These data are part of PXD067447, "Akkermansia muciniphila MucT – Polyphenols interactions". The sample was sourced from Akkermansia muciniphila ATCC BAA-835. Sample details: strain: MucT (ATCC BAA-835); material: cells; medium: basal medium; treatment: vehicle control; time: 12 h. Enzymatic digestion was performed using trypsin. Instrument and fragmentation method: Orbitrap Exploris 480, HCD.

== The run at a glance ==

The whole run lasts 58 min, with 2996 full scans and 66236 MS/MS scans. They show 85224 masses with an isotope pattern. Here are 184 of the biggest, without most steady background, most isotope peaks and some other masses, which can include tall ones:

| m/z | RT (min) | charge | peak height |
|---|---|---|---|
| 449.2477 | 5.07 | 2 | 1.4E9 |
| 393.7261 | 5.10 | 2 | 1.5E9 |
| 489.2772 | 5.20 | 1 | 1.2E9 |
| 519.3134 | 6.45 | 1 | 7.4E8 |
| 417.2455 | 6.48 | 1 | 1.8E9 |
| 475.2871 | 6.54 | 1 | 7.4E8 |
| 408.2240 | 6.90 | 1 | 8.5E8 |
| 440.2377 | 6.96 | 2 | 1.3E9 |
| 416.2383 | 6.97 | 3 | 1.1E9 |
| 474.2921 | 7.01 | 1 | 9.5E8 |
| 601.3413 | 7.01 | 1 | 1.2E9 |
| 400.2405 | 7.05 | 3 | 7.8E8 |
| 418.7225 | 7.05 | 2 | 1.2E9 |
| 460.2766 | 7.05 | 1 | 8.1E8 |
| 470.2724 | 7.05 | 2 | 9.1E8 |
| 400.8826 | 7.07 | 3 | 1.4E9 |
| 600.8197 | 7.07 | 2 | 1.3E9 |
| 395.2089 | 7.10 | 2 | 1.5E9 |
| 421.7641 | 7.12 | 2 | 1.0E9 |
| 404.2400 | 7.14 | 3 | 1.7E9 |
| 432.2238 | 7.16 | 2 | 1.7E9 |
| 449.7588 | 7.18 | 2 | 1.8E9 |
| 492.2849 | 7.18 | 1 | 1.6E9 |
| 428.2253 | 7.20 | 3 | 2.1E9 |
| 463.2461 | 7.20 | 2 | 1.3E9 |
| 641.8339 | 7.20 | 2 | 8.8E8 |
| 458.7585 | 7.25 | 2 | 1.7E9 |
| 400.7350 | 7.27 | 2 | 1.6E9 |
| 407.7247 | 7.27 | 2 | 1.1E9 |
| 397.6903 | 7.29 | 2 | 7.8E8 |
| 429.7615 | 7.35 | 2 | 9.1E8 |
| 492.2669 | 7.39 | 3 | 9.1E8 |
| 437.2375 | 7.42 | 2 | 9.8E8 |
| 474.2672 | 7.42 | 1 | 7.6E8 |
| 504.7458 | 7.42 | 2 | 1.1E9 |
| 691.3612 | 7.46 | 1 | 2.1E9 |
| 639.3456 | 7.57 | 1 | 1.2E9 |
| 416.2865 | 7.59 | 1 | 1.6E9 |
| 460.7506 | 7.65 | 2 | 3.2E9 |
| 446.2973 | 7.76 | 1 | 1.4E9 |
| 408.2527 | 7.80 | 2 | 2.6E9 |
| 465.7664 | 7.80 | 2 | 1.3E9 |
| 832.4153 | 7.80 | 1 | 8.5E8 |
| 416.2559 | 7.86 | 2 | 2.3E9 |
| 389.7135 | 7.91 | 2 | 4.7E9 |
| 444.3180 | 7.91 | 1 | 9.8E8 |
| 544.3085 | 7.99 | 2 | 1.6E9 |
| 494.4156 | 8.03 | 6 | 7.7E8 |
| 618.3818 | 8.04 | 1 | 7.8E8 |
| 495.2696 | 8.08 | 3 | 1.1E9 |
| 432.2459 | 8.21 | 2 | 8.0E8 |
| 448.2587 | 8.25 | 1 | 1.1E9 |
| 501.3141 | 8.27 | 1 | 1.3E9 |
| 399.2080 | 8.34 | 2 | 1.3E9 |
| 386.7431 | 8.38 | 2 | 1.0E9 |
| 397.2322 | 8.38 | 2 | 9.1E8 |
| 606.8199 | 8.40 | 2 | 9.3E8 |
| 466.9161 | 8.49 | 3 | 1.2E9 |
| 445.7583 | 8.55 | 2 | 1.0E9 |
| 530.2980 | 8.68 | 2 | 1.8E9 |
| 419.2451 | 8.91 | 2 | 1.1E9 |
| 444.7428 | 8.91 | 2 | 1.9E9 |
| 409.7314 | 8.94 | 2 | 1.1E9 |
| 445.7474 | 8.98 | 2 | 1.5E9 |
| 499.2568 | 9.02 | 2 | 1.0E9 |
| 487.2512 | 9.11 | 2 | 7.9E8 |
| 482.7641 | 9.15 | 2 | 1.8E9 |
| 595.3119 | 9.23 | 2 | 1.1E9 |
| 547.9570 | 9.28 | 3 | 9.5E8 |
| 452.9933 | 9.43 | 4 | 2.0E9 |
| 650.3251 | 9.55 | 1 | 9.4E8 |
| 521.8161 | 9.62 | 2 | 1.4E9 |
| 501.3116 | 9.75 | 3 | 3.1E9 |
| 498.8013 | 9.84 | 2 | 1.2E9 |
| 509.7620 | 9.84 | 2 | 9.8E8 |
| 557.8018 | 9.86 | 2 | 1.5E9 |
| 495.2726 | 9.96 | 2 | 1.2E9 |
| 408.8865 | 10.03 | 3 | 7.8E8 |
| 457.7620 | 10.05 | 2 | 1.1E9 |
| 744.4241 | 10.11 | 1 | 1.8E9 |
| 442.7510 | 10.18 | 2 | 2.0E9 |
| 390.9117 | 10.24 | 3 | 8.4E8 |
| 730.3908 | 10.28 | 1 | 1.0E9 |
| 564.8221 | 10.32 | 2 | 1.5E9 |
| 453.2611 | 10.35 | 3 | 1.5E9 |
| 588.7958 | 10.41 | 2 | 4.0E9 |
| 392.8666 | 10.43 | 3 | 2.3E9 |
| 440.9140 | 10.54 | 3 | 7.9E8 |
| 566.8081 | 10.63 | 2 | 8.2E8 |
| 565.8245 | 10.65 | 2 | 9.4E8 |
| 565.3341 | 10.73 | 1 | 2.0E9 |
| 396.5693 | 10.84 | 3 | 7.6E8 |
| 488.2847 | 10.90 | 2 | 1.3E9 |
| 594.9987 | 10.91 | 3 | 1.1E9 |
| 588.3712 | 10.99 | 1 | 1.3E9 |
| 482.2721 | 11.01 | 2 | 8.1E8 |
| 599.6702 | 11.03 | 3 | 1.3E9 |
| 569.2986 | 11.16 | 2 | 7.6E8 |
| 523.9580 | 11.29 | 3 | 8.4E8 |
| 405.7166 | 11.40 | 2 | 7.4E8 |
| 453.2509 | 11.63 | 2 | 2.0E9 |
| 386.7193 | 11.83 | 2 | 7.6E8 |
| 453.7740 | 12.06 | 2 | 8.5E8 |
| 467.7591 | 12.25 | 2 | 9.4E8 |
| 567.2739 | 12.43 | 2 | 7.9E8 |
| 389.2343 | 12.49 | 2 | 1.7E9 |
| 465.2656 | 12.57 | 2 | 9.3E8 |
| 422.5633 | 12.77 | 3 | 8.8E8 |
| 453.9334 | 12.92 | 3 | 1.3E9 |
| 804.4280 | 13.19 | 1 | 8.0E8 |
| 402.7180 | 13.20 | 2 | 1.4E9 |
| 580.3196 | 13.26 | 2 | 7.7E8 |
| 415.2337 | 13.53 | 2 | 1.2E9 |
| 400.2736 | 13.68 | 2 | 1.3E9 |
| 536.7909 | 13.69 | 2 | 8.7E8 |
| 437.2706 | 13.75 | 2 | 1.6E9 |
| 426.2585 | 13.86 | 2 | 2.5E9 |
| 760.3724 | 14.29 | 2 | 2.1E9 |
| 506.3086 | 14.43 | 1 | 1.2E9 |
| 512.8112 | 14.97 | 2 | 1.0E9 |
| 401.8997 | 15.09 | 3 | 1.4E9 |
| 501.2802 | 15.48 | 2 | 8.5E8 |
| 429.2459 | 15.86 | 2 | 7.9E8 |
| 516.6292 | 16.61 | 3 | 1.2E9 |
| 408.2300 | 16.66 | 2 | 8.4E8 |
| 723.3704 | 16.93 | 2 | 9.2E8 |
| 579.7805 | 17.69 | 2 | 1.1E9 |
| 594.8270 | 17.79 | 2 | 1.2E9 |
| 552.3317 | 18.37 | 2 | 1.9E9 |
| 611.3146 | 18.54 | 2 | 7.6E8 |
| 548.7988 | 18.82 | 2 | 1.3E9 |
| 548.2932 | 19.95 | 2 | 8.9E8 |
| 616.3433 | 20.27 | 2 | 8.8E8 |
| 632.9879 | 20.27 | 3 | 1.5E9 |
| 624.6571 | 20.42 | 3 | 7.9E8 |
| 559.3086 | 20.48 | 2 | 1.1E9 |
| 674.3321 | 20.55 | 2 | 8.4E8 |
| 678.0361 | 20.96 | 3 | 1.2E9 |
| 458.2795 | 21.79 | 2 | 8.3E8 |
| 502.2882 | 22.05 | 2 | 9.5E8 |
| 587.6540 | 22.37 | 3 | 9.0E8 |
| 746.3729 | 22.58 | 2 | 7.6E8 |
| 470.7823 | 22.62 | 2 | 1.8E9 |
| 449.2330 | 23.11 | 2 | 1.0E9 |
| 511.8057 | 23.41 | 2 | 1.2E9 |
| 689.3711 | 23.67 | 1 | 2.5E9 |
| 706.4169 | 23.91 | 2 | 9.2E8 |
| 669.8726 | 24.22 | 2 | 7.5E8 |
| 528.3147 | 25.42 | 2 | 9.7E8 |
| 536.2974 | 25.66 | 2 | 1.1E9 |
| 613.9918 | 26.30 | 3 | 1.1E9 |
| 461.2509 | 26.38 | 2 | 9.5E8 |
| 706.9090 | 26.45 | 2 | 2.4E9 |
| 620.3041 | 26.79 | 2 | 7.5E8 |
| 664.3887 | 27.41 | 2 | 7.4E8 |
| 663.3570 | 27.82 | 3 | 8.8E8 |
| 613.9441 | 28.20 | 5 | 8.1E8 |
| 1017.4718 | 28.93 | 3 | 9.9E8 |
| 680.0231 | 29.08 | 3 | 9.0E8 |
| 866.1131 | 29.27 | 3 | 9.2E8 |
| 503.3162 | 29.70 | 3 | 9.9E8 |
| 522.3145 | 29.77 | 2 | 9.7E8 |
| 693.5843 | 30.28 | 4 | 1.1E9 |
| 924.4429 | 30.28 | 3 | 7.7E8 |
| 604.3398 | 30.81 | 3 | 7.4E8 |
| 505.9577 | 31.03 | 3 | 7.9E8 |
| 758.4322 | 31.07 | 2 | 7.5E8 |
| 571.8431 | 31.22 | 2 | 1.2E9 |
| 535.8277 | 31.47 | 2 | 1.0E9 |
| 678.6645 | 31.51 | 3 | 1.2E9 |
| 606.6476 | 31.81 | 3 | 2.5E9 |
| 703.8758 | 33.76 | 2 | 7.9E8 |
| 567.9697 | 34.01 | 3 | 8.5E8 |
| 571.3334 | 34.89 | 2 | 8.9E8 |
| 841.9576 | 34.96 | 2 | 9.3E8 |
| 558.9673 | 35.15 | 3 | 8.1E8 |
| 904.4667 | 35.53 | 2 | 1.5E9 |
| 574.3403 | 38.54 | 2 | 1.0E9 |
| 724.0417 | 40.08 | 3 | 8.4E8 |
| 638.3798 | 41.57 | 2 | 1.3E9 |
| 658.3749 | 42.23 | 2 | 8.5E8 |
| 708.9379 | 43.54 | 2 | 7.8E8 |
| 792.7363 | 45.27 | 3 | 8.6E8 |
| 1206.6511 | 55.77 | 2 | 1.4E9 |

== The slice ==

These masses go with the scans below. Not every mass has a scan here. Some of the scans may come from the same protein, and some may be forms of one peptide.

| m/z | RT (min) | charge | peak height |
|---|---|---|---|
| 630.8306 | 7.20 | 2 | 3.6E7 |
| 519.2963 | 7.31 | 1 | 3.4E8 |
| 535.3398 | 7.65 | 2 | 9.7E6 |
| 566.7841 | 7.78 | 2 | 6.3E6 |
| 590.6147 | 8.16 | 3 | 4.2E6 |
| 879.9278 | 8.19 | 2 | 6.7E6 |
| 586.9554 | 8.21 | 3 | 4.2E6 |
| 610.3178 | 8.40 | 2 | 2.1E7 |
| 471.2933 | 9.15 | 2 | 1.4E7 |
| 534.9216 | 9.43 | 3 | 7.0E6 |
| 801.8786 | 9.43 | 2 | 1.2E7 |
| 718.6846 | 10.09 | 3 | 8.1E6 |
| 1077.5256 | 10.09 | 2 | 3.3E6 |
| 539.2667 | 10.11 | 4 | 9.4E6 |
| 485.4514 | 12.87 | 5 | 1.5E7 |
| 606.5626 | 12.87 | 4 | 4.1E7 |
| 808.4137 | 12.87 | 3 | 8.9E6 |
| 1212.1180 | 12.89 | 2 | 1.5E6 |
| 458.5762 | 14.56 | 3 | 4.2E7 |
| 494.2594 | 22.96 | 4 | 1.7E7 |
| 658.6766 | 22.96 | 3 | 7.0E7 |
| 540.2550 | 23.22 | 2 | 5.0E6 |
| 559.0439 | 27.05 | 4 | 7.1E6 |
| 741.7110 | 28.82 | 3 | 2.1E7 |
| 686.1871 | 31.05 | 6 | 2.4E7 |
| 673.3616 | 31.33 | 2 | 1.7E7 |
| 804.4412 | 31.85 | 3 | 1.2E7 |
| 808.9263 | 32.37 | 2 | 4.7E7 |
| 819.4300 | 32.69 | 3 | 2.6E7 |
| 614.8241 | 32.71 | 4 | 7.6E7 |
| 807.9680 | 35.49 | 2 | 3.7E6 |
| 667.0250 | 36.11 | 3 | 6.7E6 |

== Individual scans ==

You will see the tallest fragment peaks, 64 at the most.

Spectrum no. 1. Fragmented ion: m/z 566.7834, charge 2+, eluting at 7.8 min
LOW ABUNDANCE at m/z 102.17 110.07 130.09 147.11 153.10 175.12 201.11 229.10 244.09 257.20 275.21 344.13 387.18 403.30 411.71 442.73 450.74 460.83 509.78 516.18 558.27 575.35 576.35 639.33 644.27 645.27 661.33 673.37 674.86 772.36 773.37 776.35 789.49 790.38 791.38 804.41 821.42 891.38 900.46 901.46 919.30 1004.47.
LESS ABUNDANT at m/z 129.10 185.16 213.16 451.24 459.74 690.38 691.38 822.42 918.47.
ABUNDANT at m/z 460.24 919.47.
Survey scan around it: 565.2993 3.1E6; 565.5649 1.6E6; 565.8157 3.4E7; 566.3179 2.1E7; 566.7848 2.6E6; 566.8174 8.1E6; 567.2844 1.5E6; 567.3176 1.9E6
Suggested sequence: KLDDAQDATR
Estimated confidence: 90%
Ion assignments: y1 = 175.12, p-NH3++ = 558.27, y6 = 661.33, y7 = 776.35, y8 = 891.38, y9 = 1004.47
Another precursor seems to contribute: IVPMDGDKKK (2+, m/z 565.82): y1 = 147.11, b2 = 213.16, y2 = 275.21, y3 = 403.30, y5 = 575.35, y6 = 690.38, y7 = 821.42, y8 = 918.47

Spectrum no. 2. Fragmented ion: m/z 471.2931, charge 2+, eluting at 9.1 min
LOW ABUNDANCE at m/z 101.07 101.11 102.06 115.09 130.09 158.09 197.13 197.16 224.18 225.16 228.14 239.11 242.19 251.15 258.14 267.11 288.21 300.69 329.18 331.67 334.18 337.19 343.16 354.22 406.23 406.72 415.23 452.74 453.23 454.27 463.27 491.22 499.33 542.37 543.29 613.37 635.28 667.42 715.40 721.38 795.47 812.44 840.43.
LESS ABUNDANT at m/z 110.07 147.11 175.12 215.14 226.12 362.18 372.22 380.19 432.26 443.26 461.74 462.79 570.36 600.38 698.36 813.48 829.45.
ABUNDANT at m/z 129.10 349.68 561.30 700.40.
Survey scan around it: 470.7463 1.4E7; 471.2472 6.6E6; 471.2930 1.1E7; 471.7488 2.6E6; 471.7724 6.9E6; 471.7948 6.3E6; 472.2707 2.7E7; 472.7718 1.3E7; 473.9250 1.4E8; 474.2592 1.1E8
Suggested sequence: KLSGIAPQK
Estimated confidence: 99%
Ion assignments: imm(Q) = 101.07, a1 = 101.11, y1-H2O = 129.10, y1-NH3 = 130.09, y1 = 147.11, b2-H2O = 224.18, b2-NH3 = 225.16, b2 = 242.19, y2-NH3 = 258.14, int(SGIA) = 329.18, y3 = 372.22, y4 = 443.26, b6 = 570.36, y6 = 613.37, y7 = 700.40, b8 = 795.47, y8 = 813.48
Another precursor seems to contribute: EIHEGSLR (2+, m/z 470.75): y1 = 175.12, y2 = 288.21, b3 = 380.19, y4 = 432.26, y5 = 561.30, y6 = 698.36

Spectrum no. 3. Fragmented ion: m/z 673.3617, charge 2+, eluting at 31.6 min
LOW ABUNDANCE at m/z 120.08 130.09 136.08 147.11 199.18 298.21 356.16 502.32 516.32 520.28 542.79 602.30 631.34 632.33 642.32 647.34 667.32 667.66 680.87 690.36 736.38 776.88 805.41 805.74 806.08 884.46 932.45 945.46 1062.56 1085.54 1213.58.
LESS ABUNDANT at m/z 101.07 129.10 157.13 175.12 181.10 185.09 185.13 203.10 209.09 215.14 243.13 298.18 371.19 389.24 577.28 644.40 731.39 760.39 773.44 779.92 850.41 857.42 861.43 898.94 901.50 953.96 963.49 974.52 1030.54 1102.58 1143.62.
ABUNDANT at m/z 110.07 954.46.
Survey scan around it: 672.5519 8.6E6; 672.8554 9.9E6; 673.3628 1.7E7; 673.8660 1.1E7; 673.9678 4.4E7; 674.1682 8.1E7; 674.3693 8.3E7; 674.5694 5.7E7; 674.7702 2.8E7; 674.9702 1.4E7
Suggested sequence: TTLEQEAAILEK
Estimated confidence: 90%
Ion assignments: imm(Q) = 101.07, y1-H2O = 129.10, y1-NH3 = 130.09, y1 = 147.11, b2-H2O = 185.09, b2 = 203.10, b3-H2O = 298.18, y3 = 389.24, y4 = 502.32, y6 = 644.40, y7 = 773.44, y8 = 901.50, y9 = 1030.54, y10 = 1143.62
Another precursor seems to contribute: LEQLTEDLLDR (2+, m/z 672.86): b2 = 243.13, b3 = 371.19, y4 = 516.32, y5 = 631.34, y6 = 760.39, y7 = 861.43, y8 = 974.52, y9 = 1102.58

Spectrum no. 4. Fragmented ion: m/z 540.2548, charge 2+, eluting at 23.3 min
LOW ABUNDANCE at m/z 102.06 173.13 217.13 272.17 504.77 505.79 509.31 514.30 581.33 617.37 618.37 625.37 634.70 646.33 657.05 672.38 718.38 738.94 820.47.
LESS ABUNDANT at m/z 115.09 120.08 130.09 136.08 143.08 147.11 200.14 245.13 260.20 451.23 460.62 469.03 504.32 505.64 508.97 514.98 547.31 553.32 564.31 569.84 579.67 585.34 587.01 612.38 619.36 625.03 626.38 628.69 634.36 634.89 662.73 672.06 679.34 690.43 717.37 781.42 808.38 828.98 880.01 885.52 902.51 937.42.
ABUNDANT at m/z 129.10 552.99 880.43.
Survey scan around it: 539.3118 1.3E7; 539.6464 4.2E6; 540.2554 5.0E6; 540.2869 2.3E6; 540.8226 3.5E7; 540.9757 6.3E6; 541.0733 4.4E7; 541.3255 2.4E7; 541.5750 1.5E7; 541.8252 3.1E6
Suggested sequence: AAEEDIERF
Estimated confidence: 90%
Ion assignments: imm(E) = 102.06, a2 = 115.09, imm(F) = 120.08, b2 = 143.08, y3 = 451.23, y4 = 564.31, y5 = 679.34, y6 = 808.38, y7 = 937.42

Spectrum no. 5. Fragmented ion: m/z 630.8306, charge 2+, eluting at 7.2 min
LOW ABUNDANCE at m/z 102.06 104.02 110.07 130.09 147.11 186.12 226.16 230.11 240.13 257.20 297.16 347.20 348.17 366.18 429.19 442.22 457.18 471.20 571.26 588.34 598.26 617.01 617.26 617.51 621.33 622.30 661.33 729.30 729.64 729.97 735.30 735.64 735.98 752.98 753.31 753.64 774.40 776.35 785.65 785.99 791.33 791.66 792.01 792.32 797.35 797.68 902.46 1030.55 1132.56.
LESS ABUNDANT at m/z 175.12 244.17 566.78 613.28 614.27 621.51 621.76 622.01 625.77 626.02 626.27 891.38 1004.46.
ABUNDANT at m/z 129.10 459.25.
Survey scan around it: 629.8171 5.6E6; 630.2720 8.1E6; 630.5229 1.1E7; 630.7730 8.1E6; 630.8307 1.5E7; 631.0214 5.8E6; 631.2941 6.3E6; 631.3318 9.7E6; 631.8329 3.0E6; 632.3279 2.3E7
Against scan 1, this peptide measures about 128.09 Da heavier. The peaks in common include that scan's y1, y6, y7, y8 and y9.
Suggested sequence: KKLDDAQDATR
Estimated confidence: 99%
Ion assignments: y1 = 175.12, b2 = 257.20, y3 = 347.20, y10++ = 566.78, y6 = 661.33, y7 = 776.35, y8 = 891.38, y9 = 1004.46, y10 = 1132.56

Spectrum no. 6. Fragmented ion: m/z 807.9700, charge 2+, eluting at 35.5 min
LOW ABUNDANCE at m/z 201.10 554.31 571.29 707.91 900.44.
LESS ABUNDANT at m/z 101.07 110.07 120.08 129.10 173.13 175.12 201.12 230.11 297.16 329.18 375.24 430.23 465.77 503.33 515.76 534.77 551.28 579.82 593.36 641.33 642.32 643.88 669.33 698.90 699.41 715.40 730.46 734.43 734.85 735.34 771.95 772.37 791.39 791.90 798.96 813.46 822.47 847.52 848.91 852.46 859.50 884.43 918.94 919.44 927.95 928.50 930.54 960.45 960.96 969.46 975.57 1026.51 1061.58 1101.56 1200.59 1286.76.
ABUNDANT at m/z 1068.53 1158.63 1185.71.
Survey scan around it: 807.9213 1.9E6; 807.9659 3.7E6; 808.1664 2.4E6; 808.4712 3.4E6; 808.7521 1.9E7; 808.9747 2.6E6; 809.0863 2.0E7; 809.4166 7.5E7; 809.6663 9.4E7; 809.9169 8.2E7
Suggested sequence: SIQTPLQLGNFLKR
Estimated confidence: 99%
Ion assignments: imm(Q) = 101.07, imm(F) = 120.08, a2 = 173.13, y1 = 175.12, b2 = 201.12, b3 = 329.18, b4 = 430.23, y10++ = 593.36, y11++ = 643.88, y12-H2O++ = 698.90, y12-NH3++ = 699.41, y12++ = 707.91, y6 = 734.43, p-H2O++ = 798.96, y7 = 847.52, y8 = 975.57, y10 = 1185.71, y11 = 1286.76
Another precursor seems to contribute: VERGEAPLFNSHMLDASTLPMAENLKLSR (4+, m/z 807.42): y3 = 375.24, y4 = 503.33, b6 = 642.32, y6 = 730.46, b8 = 852.46, y7 = 859.50, y8 = 930.54, y9 = 1061.58, y10 = 1158.63, b11 = 1200.59

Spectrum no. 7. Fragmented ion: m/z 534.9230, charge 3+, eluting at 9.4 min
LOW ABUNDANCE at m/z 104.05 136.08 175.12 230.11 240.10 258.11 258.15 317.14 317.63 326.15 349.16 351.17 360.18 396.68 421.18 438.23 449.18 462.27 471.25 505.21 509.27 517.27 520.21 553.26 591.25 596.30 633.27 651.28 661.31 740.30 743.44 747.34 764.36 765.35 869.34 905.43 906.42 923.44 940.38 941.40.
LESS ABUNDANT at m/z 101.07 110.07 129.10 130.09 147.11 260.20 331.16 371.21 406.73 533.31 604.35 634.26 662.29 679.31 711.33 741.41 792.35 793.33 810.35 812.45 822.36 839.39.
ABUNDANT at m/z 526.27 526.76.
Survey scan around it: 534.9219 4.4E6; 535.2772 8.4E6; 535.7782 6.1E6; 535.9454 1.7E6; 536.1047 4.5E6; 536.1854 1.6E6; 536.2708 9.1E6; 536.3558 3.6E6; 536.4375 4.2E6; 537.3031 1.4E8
Suggested sequence: QQHQEIQDSAYQK
Estimated confidence: 99%
Ion assignments: a1 = 101.07, imm(H) = 110.07, y1-H2O = 129.10, y1-NH3 = 130.09, imm(Y) = 136.08, y1 = 147.11, b2-NH3 = 240.10, y2-NH3 = 258.15, b5-H2O++ = 317.14, b5-NH3++ = 317.63, b5++ = 326.15, y3 = 438.23, b4-NH3 = 505.21, y4 = 509.27, y5 = 596.30, b5-H2O = 633.27, b5-NH3 = 634.26, b5 = 651.28, y6 = 711.33, b6-NH3 = 747.34, b6 = 764.36, y7-NH3 = 822.36, y7 = 839.39
Another precursor seems to contribute: QEAHAAAMIK (2+, m/z 535.28): b2 = 258.11, y2 = 260.20, y5 = 533.31, y6 = 604.35, b7 = 679.31, y7 = 741.41, b8 = 810.35, y8 = 812.45, b9 = 923.44

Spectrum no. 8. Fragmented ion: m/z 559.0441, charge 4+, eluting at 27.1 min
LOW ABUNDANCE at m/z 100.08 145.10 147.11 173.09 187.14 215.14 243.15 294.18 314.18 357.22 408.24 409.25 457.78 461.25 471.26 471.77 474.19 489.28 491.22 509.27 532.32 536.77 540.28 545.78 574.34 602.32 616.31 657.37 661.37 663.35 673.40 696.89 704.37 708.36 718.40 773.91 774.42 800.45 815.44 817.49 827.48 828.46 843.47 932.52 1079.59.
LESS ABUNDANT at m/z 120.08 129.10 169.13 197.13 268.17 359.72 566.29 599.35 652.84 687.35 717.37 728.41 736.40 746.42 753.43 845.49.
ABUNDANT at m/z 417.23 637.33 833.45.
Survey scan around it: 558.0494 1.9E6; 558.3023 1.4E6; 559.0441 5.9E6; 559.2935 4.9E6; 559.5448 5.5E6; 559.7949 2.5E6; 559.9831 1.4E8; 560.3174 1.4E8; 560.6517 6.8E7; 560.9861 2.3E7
Suggested sequence: MKAVDAALETLEEKSGKQER
Estimated confidence: 90%
Ion assignments: y9-H2O++ = 536.77, y9++ = 545.78, y10++ = 602.32, b6 = 616.31, y11++ = 652.84, b7 = 687.35, y6 = 704.37, y12-H2O++ = 708.36, y12++ = 717.37, y13++ = 773.91, y7-NH3 = 815.44
Another precursor seems to contribute: ATIANKFVPVAGGSAFK (3+, m/z 559.98): y1 = 147.11, b2 = 173.09, y2 = 294.18, b5 = 471.26, y5 = 509.27, y6 = 566.29, b6 = 599.35, y7 = 637.33, y8 = 736.40, b7 = 746.42, y9 = 833.45, b8 = 845.49, y10 = 932.52, y11 = 1079.59

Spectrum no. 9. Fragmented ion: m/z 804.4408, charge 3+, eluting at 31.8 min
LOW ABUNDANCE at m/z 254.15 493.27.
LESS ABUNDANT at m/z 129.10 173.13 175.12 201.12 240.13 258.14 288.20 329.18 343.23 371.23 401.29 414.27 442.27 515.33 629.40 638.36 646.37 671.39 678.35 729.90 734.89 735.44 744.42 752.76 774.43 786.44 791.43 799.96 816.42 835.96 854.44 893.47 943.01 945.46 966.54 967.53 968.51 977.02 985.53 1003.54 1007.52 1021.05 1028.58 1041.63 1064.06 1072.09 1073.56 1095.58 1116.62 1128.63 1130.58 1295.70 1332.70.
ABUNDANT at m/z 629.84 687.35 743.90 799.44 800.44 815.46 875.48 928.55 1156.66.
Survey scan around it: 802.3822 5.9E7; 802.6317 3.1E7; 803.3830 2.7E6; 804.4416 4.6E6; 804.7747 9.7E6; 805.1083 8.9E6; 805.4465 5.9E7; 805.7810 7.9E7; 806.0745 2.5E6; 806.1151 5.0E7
Suggested sequence: LSGIAPQKGNISELQTQMNLIR
Estimated confidence: 99%
Ion assignments: a2 = 173.13, y1 = 175.12, b2 = 201.12, b3-H2O = 240.13, b3 = 258.14, y2 = 288.20, int(SGIA) = 329.18, a4 = 343.23, b4 = 371.23, y3 = 401.29, b5 = 442.27, y8-H2O++ = 493.27, y4 = 515.33, int(PQKGNI) = 638.36, y5 = 646.37, y6 = 774.43, y7 = 875.48, b10 = 966.54, y17-NH3++ = 977.02, y17++ = 985.53, y8 = 1003.54, y18++ = 1021.05, y9 = 1116.62, b13 = 1295.70, y11 = 1332.70

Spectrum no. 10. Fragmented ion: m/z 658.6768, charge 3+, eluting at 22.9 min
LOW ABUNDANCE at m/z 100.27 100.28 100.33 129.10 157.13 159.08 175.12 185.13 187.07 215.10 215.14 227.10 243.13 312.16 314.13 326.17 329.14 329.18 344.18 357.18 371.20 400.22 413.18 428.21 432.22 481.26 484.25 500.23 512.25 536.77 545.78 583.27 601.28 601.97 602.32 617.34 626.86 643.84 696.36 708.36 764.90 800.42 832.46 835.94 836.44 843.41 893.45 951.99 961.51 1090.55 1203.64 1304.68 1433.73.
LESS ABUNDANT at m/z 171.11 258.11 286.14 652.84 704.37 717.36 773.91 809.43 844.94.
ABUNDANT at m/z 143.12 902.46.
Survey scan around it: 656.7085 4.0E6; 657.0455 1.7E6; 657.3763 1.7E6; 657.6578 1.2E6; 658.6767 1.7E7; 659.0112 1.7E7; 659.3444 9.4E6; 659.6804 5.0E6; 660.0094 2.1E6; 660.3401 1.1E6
Against scan 8, this peptide measures about 259.14 Da lighter. Shared peaks include that scan's y6, y9++, y10++, y11++, y12++ and y13++. Shifted by that mass: scan 8's b6 to 357.18 (b4 here), b7 to 428.21 (b5 here).
Suggested sequence: AVDAALETLEEKSGKQER
Estimated confidence: 99%
Ion assignments: a2 = 143.12, int(AL-CO) = 157.13, int(DA-CO) = 159.08, b2 = 171.11, y1 = 175.12, int(AL) = 185.13, int(DA) = 187.07, int(VD) = 215.10, int(TL) = 215.14, int(LE) = 243.13, int(QE) = 258.11, b3 = 286.14, int(LET-H2O) = 326.17, a4 = 329.18, int(LET) = 344.18, b4 = 357.18, int(DAAL) = 371.20, a5 = 400.22, b5 = 428.21, y3 = 432.22, y8++ = 481.26, y9-H2O++ = 536.77, y9++ = 545.78, y16+++ = 601.97, y10++ = 602.32, y5 = 617.34, y11-H2O++ = 643.84, y11++ = 652.84, y6 = 704.37, y12-H2O++ = 708.36, y12++ = 717.36, y13-H2O++ = 764.90, y13++ = 773.91, y14-H2O++ = 800.42, y14++ = 809.43, y7 = 832.46, b16++ = 835.94, y15-NH3++ = 836.44, y15++ = 844.94, y16-H2O++ = 893.45, y16++ = 902.46, y17++ = 951.99, y8 = 961.51, y9 = 1090.55, y10 = 1203.64, y11 = 1304.68, y12 = 1433.73

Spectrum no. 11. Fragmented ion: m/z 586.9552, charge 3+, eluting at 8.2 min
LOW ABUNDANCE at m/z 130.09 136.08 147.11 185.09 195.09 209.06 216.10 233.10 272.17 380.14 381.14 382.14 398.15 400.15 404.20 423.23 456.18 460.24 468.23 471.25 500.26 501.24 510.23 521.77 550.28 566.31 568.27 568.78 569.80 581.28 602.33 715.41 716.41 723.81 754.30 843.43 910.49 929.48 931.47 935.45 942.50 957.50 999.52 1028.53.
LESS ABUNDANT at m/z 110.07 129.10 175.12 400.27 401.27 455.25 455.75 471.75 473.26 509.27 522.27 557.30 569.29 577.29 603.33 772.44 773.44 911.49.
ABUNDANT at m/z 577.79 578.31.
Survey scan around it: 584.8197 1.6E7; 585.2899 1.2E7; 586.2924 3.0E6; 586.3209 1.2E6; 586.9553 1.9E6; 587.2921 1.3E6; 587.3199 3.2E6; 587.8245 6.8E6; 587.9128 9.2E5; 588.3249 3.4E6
Relative to scan 7, the neutral mass is about 156.10 Da heavier. Recurring here: scan 7's y1 and y4. Shifted by that mass, divided by the ion's charge: scan 7's b5++ to 404.20 (b6++ here).
Suggested sequence: RQQHQEIQDSAYQK
Estimated confidence: 85%
Other contenders: RQQHQEQIDSAYQK (5%)
The order of two neighbouring residues is in doubt.
Ion assignments under the best match: imm(H) = 110.07, y1-H2O = 129.10, y1-NH3 = 130.09, imm(Y) = 136.08, y1 = 147.11, b6++ = 404.20, y8-NH3++ = 468.23, y4 = 509.27, b4 = 550.28, p-NH3+++ = 581.28, y8-NH3 = 935.45

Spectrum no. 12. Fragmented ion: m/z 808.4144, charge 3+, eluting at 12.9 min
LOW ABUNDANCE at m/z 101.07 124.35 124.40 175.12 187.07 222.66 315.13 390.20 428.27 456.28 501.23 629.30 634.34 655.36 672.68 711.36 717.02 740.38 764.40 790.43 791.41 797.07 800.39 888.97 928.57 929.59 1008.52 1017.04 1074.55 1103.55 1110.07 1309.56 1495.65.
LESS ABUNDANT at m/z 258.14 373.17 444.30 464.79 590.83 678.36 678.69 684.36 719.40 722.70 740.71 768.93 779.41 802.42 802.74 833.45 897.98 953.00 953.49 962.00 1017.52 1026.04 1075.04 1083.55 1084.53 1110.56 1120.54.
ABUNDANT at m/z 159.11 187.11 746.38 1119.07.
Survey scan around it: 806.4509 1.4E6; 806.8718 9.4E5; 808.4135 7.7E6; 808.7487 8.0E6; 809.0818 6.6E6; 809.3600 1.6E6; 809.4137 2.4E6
Suggested sequence: SVADQQEEVKEHDQKIDRLR
Estimated confidence: 99%
Ion assignments: imm(Q) = 101.07, a2 = 159.11, y1 = 175.12, int(AD) = 187.07, b2 = 187.11, y3++ = 222.66, b3 = 258.14, int(ADQ) = 315.13, b4 = 373.17, y3 = 444.30, y7-NH3++ = 456.28, y7++ = 464.79, b5 = 501.23, y9++ = 590.83, y10++ = 655.36, y11++ = 719.40, y17+++ = 722.70, y18+++ = 746.38, y12++ = 768.93, y19+++ = 779.41, p-NH3+++ = 802.74, y13++ = 833.45, y14-H2O++ = 888.97, y14++ = 897.98, y7 = 928.57, y15-H2O++ = 953.00, y15-NH3++ = 953.49, y15++ = 962.00, y16-H2O++ = 1017.04, y16-NH3++ = 1017.52, y16++ = 1026.04, y17-H2O++ = 1074.55, y17-NH3++ = 1075.04, y17++ = 1083.55, y18-NH3++ = 1110.56, y18++ = 1119.07, b13 = 1495.65

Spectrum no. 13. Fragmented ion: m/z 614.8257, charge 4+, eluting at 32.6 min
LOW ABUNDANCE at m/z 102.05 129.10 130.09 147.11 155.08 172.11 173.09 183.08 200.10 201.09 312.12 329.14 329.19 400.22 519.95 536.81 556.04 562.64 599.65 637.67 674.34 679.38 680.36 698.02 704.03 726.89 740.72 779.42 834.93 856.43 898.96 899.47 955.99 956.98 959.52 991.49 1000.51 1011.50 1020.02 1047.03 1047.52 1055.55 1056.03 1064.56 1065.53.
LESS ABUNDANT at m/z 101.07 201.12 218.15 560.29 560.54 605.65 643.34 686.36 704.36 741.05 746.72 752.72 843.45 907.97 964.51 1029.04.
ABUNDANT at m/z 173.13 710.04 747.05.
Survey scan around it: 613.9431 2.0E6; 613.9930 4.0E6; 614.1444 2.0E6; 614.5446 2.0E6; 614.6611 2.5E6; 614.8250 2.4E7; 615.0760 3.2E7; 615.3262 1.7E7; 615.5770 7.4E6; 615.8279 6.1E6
Suggested sequence: SIQAELEQAERELAQKREEAK
Estimated confidence: 99%
Ion assignments: imm(Q) = 101.07, imm(E) = 102.05, y1-H2O = 129.10, y1-NH3 = 130.09, y1 = 147.11, int(QA-CO) = 172.11, int(AE-CO) = 173.09, a2 = 173.13, int(AE-H2O) = 183.08, int(QA) = 200.10, int(AE) = 201.09, b2 = 201.12, y2 = 218.15, int(QAE) = 329.14, b3 = 329.19, b4 = 400.22, y13+++ = 519.95, y9++ = 536.81, y14+++ = 562.64, y15+++ = 605.65, y16+++ = 643.34, y11++ = 679.38, y17+++ = 686.36, b18+++ = 704.03, b18+++ M+1 = 704.36, y18+++ = 710.04, b19+++ = 747.05, y19+++ = 752.72, y13++ = 779.42, y14-NH3++ = 834.93, y14++ = 843.45, y15-H2O++ = 898.96, y15-H2O++ M+1 = 899.47, y15++ = 907.97, y8 = 959.52, y16++ = 964.51, y17++ = 1029.04, b18-NH3++ = 1047.03, b18++ = 1055.55, y18++ = 1064.56

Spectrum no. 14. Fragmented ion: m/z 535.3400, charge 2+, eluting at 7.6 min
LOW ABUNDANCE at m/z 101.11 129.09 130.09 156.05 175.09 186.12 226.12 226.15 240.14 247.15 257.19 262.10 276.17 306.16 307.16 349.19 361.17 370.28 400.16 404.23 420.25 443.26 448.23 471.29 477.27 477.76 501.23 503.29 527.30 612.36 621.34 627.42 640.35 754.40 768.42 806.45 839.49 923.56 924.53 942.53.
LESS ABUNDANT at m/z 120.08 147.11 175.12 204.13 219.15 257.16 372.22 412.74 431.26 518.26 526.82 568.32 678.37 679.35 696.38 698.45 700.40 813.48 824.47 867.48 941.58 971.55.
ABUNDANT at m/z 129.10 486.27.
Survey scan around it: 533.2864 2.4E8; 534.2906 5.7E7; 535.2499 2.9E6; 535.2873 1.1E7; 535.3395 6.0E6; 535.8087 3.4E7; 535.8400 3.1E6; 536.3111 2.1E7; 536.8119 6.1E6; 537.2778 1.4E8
Compared with scan 2, this peptide measures about 128.09 Da heavier. The peaks in common include scan 2's y1, y3, y4, y7 and y8. Shifted by that mass: that scan's b2 to 370.28 (b3 here), b6 to 698.45 (b7 here), b8 to 923.56 (b9 here).
Suggested sequence: KKLSGIAPQK
Estimated confidence: 99%
Ion assignments: a1 = 101.11, y1-H2O = 129.10, y1-NH3 = 130.09, y1 = 147.11, y2-H2O = 257.16, b2 = 257.19, b3 = 370.28, y3 = 372.22, y4 = 443.26, y9++ = 471.29, p-NH3++ = 526.82, b6 = 627.42, b7 = 698.45, y7 = 700.40, y8 = 813.48, b9 = 923.56, y9 = 941.58
Another precursor seems to contribute: VFKQHGGIGK (2+, m/z 535.81): y2 = 204.13, b2 = 247.15, y5 = 431.26, b4 = 503.29, y6 = 568.32, y7 = 696.38, b7 = 754.40, y8 = 824.47, b8 = 867.48

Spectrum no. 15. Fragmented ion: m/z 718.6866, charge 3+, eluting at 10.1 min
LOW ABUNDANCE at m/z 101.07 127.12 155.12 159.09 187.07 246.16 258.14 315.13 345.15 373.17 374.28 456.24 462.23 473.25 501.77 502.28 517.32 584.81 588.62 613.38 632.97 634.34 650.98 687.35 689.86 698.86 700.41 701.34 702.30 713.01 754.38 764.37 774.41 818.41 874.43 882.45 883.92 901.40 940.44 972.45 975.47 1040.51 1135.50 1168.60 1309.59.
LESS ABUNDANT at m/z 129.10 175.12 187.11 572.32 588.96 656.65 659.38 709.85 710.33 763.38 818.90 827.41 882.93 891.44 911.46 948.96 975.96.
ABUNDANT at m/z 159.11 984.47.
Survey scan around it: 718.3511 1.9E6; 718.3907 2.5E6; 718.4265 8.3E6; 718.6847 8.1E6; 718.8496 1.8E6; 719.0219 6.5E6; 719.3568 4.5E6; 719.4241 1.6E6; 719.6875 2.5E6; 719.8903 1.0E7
Relative to scan 12, this peptide measures about 269.18 Da lighter. Recurring here: that scan's b2, b3, b4 and y1. Shifted by that mass, divided by the ion's charge: that scan's y7 to 659.38 (y5 here), y9++ to 456.24 (y7++ here), y11++ to 584.81 (y9++ here), y12++ to 634.34 (y10++ here), y13++ to 698.86 (y11++ here).
Suggested sequence: SVADQQEEVKEHDQKIDR
Estimated confidence: 99%
Ion assignments: imm(Q) = 101.07, a2 = 159.11, y1 = 175.12, b2 = 187.11, b3 = 258.14, int(ADQ) = 315.13, b4 = 373.17, y7++ = 456.24, y9++ = 584.81, y15+++ = 632.97, y10++ = 634.34, y16+++ = 656.65, y5 = 659.38, y11-H2O++ = 689.86, y11++ = 698.86, p-NH3+++ = 713.01, y12-H2O++ = 754.38, y12++ = 763.38, y6 = 774.41, y13-H2O++ = 818.41, y13-NH3++ = 818.90, y13++ = 827.41, y14-NH3++ = 882.93, y14++ = 891.44, y7 = 911.46, y15-NH3++ = 940.44, y15++ = 948.96, y16-H2O++ = 975.47, y16-NH3++ = 975.96, y16++ = 984.47, y8 = 1040.51, y9 = 1168.60

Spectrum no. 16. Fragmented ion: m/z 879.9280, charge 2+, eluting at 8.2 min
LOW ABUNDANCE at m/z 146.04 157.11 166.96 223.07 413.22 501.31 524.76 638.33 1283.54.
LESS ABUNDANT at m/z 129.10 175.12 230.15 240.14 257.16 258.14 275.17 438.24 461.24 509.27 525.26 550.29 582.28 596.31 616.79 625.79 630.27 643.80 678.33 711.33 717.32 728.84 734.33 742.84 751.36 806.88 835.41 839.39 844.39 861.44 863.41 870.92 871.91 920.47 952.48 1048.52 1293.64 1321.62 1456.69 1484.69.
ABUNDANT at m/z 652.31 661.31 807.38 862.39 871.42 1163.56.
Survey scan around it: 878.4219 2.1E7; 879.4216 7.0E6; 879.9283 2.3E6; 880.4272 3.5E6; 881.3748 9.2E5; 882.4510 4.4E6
Relative to scan 7, this peptide measures about 156.09 Da heavier. Recurring here: scan 7's y3, y4, y5, y6 and y7. Moved by the same mass: that scan's b5 to 807.38 (b6 here), b6 to 920.47 (b7 here).
Suggested sequence: RQQHQEIQDSAYQK
Estimated confidence: 99%
Ion assignments: y1-H2O = 129.10, y2-H2O = 257.16, y2-NH3 = 258.14, y2 = 275.17, b3 = 413.22, y3 = 438.24, y4 = 509.27, b8++ = 524.76, b8++ M+1 = 525.26, b4 = 550.29, b9++ = 582.28, y5 = 596.31, b10-H2O++ = 616.79, b10++ = 625.79, b11-H2O++ = 652.31, b11++ = 661.31, b5 = 678.33, y6 = 711.33, y12-H2O++ = 728.84, b12-NH3++ = 734.33, b12++ = 742.84, b13++ = 806.88, b6 = 807.38, y7 = 839.39, p-H2O++ = 870.92, p-NH3++ = 871.42, b7 = 920.47, y8 = 952.48, b8 = 1048.52, b9 = 1163.56, b11 = 1321.62, y12-H2O = 1456.69, b12 = 1484.69

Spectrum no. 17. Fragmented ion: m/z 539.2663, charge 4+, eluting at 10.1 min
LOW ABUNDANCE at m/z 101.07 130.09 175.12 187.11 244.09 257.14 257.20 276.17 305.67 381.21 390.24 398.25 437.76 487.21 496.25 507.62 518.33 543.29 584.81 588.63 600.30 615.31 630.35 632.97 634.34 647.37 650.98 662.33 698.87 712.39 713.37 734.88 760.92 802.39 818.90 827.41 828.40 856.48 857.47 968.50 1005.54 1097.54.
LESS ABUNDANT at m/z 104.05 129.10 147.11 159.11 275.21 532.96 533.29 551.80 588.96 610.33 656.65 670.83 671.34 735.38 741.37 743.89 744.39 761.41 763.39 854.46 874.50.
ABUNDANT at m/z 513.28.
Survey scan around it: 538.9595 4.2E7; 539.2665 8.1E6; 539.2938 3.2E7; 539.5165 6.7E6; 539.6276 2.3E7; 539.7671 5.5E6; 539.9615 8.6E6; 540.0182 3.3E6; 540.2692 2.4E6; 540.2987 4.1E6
Same neutral mass as scan 15, in a different charge state and at about the same time. The peaks in common include that scan's y1, y9++, y10++, y11++, y12++, y13++, y15+++ and y16+++.
Suggested sequence: SVADQQEEVKEHDQKIDR
Estimated confidence: 90%
Ion assignments: imm(Q) = 101.07, a2 = 159.11, y1 = 175.12, b2 = 187.11, y9++ = 584.81, y15+++ = 632.97, y10++ = 634.34, y16+++ = 656.65, y11++ = 698.87, y12++ = 763.39, y13-NH3++ = 818.90, y13++ = 827.41
Another precursor seems to contribute: RLQDPMLNEKDKK (3+, m/z 538.96): y1 = 147.11, y2 = 275.21, y3 = 390.24, b3 = 398.25, b4 = 513.28, y4 = 518.33, b5 = 610.33, y5 = 647.37, b6 = 741.37, y6 = 761.41, b7 = 854.46, y7 = 874.50, b8 = 968.50, y8 = 1005.54, b9 = 1097.54

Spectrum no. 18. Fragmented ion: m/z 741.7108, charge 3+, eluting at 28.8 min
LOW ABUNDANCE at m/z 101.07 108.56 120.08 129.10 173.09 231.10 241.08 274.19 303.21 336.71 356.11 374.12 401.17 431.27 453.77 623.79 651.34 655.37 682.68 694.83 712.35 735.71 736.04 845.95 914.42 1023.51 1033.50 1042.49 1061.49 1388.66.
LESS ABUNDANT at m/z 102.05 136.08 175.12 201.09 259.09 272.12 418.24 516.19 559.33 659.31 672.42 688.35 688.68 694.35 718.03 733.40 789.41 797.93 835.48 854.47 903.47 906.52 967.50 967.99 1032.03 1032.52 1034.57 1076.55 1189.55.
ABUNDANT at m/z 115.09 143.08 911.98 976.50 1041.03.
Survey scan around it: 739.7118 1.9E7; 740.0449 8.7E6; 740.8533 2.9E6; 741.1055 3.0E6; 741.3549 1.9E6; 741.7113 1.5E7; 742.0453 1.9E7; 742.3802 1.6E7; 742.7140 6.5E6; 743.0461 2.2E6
Suggested sequence: AAEEDIERFQQAYLQQKR
Estimated confidence: 99%
Ion assignments: imm(Q) = 101.07, imm(E) = 102.05, a2 = 115.09, imm(F) = 120.08, imm(Y) = 136.08, b2 = 143.08, int(AE-CO) = 173.09, y1 = 175.12, int(AE) = 201.09, int(EE-CO) = 231.10, int(EE-H2O) = 241.08, int(EE) = 259.09, b3 = 272.12, y2 = 303.21, y5++ = 336.71, int(EED-H2O) = 356.11, int(EED) = 374.12, b4 = 401.17, y6++ = 418.24, y3 = 431.27, b5 = 516.19, y4 = 559.33, y15+++ = 651.34, b11++ = 659.31, y5 = 672.42, y16+++ = 694.35, b12++ = 694.83, y17+++ = 718.03, y11++ = 733.40, p-H2O+++ = 735.71, p-NH3+++ = 736.04, y12-NH3++ = 789.41, y12++ = 797.93, y6 = 835.48, y13-NH3++ = 845.95, y13++ = 854.47, y14-NH3++ = 903.47, y7 = 906.52, y14++ = 911.98, b8 = 914.42, y15-H2O++ = 967.50, y15-NH3++ = 967.99, y15++ = 976.50, y16-H2O++ = 1032.03, y16-NH3++ = 1032.52, y8 = 1034.57, y16++ = 1041.03, b9 = 1061.49, y17++ = 1076.55, b10 = 1189.55, b12 = 1388.66

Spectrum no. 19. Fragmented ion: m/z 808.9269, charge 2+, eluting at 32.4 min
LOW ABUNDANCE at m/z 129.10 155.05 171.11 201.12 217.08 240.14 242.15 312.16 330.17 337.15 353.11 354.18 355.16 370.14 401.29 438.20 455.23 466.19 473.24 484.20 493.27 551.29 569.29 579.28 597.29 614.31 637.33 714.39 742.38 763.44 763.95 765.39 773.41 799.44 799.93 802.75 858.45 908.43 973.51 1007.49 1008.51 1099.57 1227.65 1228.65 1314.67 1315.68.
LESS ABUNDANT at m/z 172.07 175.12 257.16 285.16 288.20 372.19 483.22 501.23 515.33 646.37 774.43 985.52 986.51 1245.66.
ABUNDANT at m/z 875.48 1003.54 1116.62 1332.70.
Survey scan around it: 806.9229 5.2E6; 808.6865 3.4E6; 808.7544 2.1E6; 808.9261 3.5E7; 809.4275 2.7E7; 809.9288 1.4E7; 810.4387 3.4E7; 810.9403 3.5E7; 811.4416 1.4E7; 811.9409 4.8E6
Relative to scan 9, this peptide measures about 794.46 Da lighter. Shared peaks include that scan's y3, y4, y5, y6, y7, y8, y9 and y11. Moved by the same mass: scan 9's b13 to 501.23 (b5 here).
Suggested sequence: GNISELQTQMNLIR
Estimated confidence: 99%
Ion assignments: b2-NH3 = 155.05, b2 = 172.07, y1 = 175.12, int(IS) = 201.12, int(SE) = 217.08, int(LQ) = 242.15, a3 = 257.16, b3 = 285.16, y2 = 288.20, int(ISE-H2O) = 312.16, int(ISE) = 330.17, b4-H2O = 354.18, b4-NH3 = 355.16, b4 = 372.19, y3 = 401.29, a5 = 473.24, b5-H2O = 483.22, b5-NH3 = 484.20, b5 = 501.23, y4 = 515.33, b6-NH3 = 597.29, b6 = 614.31, y5 = 646.37, y12-H2O++ = 714.39, b7 = 742.38, y6 = 774.43, y7-NH3 = 858.45, y7 = 875.48, y8-H2O = 985.52, y8-NH3 = 986.51, y8 = 1003.54, y9 = 1116.62, y10-H2O = 1227.65, y10-H2O M+1 = 1228.65, y10 = 1245.66, y11-H2O = 1314.67, y11-H2O M+1 = 1315.68, y11 = 1332.70

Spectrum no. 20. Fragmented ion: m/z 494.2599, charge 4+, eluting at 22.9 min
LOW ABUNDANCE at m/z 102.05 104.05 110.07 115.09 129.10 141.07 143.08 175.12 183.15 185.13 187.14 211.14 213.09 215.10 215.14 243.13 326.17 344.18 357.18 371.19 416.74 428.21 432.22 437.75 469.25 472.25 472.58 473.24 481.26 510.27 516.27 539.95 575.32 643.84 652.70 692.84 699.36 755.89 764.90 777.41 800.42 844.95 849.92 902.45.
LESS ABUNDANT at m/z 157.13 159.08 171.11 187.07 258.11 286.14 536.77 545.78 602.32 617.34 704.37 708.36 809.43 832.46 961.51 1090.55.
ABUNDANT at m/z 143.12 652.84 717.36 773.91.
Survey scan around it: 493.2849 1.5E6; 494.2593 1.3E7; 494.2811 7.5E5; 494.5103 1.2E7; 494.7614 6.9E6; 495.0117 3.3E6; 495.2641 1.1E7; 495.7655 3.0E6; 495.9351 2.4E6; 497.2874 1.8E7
The same neutral mass as scan 10, at another charge and at about the same time. The peaks in common include that scan's y9++, y10++, y11++, y12++, y13++, y14++, y15++ and y16++.
Suggested sequence: AVDAALETLEEKSGKQER
Estimated confidence: 99%
Ion assignments: imm(E) = 102.05, int(AA-CO) = 115.09, int(AA) = 143.08, a2 = 143.12, int(AL-CO) = 157.13, int(DA-CO) = 159.08, b2 = 171.11, y1 = 175.12, int(AL) = 185.13, int(DA) = 187.07, int(TL-CO) = 187.14, int(VD) = 215.10, int(TL) = 215.14, int(LE) = 243.13, int(QE) = 258.11, b3 = 286.14, int(LET-H2O) = 326.17, int(LET) = 344.18, b4 = 357.18, int(DAAL) = 371.19, y7++ = 416.74, b5 = 428.21, y3 = 432.22, y8-H2O++ = 472.25, y8++ = 481.26, y13+++ = 516.27, y9-H2O++ = 536.77, y14+++ = 539.95, y9++ = 545.78, y10++ = 602.32, y5 = 617.34, y11-H2O++ = 643.84, y11++ = 652.84, y6 = 704.37, y12-H2O++ = 708.36, y12++ = 717.36, y13-H2O++ = 764.90, y13++ = 773.91, y14-H2O++ = 800.42, y14++ = 809.43, y7 = 832.46, y15++ = 844.95, y16++ = 902.45, y8 = 961.51, y9 = 1090.55

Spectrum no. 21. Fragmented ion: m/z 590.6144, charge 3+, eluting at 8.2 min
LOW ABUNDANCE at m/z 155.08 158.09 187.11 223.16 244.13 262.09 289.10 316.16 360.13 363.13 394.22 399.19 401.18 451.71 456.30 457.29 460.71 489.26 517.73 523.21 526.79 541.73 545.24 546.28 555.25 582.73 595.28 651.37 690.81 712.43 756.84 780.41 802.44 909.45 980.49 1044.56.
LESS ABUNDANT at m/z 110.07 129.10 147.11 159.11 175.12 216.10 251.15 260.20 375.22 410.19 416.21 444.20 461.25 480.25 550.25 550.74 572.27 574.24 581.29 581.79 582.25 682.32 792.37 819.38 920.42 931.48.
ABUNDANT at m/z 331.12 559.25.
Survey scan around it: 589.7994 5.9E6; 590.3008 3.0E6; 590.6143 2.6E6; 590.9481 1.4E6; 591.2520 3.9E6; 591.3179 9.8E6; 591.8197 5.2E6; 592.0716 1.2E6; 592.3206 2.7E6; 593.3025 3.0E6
Against scan 15, this peptide measures about 384.22 Da lighter. The peaks in common include scan 15's b2. Moved by the same mass, divided by the ion's charge: scan 15's y15++ to 756.84 (y12++ here), y16++ to 792.37 (y13++ here).
Suggested sequence: SVADQQEEVKEHDQK
Estimated confidence: 70%
Other contenders: none of these (30%)
Ion assignments: imm(H) = 110.07, y1-H2O = 129.10, y1 = 147.11, a2 = 159.11, b2 = 187.11, b12-NH3++ = 682.32, y12++ = 756.84, y13++ = 792.37

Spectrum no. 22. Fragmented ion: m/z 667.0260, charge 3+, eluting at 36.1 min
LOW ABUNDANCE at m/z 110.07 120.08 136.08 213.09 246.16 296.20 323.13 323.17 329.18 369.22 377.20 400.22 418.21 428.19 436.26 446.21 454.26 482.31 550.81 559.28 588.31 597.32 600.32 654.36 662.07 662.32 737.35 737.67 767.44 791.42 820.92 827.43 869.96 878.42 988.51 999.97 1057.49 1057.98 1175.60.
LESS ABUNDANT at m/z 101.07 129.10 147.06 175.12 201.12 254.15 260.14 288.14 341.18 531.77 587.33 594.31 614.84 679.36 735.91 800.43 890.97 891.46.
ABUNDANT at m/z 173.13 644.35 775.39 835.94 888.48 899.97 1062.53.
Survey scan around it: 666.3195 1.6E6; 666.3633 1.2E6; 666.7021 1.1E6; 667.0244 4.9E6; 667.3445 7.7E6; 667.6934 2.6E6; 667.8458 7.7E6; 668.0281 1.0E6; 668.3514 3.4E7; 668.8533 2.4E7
Relative to scan 13, this peptide measures about 457.22 Da lighter. Shared peaks include scan 13's b2, b3 and b4. Shifted by that mass, divided by the ion's charge: that scan's y13++ to 550.81 (y9++ here), y14++ to 614.84 (y10++ here), y15++ to 679.36 (y11++ here), y16++ to 735.91 (y12++ here), y17++ to 800.43 (y13++ here).
Suggested sequence: SIQAELEQAERELAQKR
Estimated confidence: 99%
Ion assignments: imm(Q) = 101.07, a2 = 173.13, y1 = 175.12, b2 = 201.12, b3 = 329.18, b4 = 400.22, y9++ = 550.81, y10++ = 614.84, y11++ = 679.36, y12++ = 735.91, y13-H2O++ = 791.42, y13++ = 800.43, y14-NH3++ = 827.43, y14++ = 835.94, y15-H2O++ = 890.97, y15-NH3++ = 891.46, y15++ = 899.97

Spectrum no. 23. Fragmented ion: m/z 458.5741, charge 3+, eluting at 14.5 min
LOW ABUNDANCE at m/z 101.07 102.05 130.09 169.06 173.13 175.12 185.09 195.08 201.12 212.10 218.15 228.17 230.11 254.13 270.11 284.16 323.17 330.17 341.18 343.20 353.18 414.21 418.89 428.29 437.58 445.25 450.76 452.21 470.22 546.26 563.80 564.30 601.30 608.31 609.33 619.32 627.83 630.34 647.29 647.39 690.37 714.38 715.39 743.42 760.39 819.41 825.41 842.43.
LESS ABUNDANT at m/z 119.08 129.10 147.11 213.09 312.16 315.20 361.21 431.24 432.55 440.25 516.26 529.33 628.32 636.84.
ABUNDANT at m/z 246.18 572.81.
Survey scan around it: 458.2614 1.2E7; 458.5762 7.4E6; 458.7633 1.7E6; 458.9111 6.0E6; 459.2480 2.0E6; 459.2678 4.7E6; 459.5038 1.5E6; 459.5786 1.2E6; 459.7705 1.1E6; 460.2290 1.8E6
Suggested sequence: TQLDRLTDQQR
Estimated confidence: 90%
Ion assignments: imm(Q) = 101.07, y1 = 175.12, b2-H2O = 212.10, b2-NH3 = 213.09, b2 = 230.11, int(LTD-H2O) = 312.16, a3 = 315.20, int(LTD) = 330.17, b3 = 343.20, y3-NH3 = 414.21, y3 = 431.24, y8++ = 516.26, y4 = 546.26, y9-H2O++ = 563.80, y9++ = 572.81, y10-H2O++ = 627.83, y10++ = 636.84, y6 = 760.39

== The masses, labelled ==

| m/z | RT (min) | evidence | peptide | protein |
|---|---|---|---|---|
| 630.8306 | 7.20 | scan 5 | KKLDDAQDATR | Chromosome partition protein Smc (B2UQ08) |
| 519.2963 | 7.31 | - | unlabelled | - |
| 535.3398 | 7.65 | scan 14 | KKLSGIAPQK | Chromosome partition protein Smc (B2UQ08) |
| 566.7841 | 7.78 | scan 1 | KLDDAQDATR | Chromosome partition protein Smc (B2UQ08) |
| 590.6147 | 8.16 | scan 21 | SVADQQEEVKEHDQK (uncertain) | Chromosome partition protein Smc (B2UQ08), if the peptide is right |
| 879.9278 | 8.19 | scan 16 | RQQHQEIQDSAYQK | Chromosome partition protein Smc (B2UQ08) |
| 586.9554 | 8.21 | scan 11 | RQQHQEIQDSAYQK | Chromosome partition protein Smc (B2UQ08) |
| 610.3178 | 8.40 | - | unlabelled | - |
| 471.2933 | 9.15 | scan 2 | KLSGIAPQK | Chromosome partition protein Smc (B2UQ08) |
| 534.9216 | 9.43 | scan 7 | QQHQEIQDSAYQK | Chromosome partition protein Smc (B2UQ08) |
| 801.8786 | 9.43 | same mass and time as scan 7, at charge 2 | QQHQEIQDSAYQK | Chromosome partition protein Smc (B2UQ08) |
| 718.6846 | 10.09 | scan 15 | SVADQQEEVKEHDQKIDR | Chromosome partition protein Smc (B2UQ08) |
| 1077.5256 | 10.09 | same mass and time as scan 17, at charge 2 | SVADQQEEVKEHDQKIDR | Chromosome partition protein Smc (B2UQ08) |
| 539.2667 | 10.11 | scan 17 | SVADQQEEVKEHDQKIDR | Chromosome partition protein Smc (B2UQ08) |
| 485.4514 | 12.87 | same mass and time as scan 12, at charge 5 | SVADQQEEVKEHDQKIDRLR | Chromosome partition protein Smc (B2UQ08) |
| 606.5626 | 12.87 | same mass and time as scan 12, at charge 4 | SVADQQEEVKEHDQKIDRLR | Chromosome partition protein Smc (B2UQ08) |
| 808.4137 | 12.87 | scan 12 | SVADQQEEVKEHDQKIDRLR | Chromosome partition protein Smc (B2UQ08) |
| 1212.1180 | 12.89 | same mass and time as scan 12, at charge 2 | SVADQQEEVKEHDQKIDRLR | Chromosome partition protein Smc (B2UQ08) |
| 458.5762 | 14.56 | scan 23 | TQLDRLTDQQR | Chromosome partition protein Smc (B2UQ08) |
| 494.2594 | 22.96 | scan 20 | AVDAALETLEEKSGKQER | Chromosome partition protein Smc (B2UQ08) |
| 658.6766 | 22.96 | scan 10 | AVDAALETLEEKSGKQER | Chromosome partition protein Smc (B2UQ08) |
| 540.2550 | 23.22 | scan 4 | AAEEDIERF | Chromosome partition protein Smc (B2UQ08) |
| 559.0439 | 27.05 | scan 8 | MKAVDAALETLEEKSGKQER | Chromosome partition protein Smc (B2UQ08) |
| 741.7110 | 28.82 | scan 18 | AAEEDIERFQQAYLQQKR | Chromosome partition protein Smc (B2UQ08) |
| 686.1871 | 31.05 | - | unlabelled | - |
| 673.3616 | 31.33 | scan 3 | TTLEQEAAILEK | Chromosome partition protein Smc (B2UQ08) |
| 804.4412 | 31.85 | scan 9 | LSGIAPQKGNISELQTQMNLIR | Chromosome partition protein Smc (B2UQ08) |
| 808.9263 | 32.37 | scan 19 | GNISELQTQMNLIR | Chromosome partition protein Smc (B2UQ08) |
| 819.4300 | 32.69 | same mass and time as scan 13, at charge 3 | SIQAELEQAERELAQKREEAK | Chromosome partition protein Smc (B2UQ08) |
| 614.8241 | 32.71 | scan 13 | SIQAELEQAERELAQKREEAK | Chromosome partition protein Smc (B2UQ08) |
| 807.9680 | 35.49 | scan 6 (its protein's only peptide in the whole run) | SIQTPLQLGNFLKR | Putative cytochrome c (B2URF5) (rests on one peptide) |
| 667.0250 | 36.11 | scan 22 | SIQAELEQAERELAQKR | Chromosome partition protein Smc (B2UQ08) |

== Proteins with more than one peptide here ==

- Scans 1, 2, 3, 4, 5, 7, 8, 9, 10, 11, 12, 13, 14, 15, 16, 17, 18, 19, 20, 22 and 23: 18 peptides of Chromosome partition protein Smc (Amuc_0706, B2UQ08). These scans cover residues 36-47, 54-115, 141-172, 175-198 and 208-227 of its 349 residues. Scan 21 may belong here too.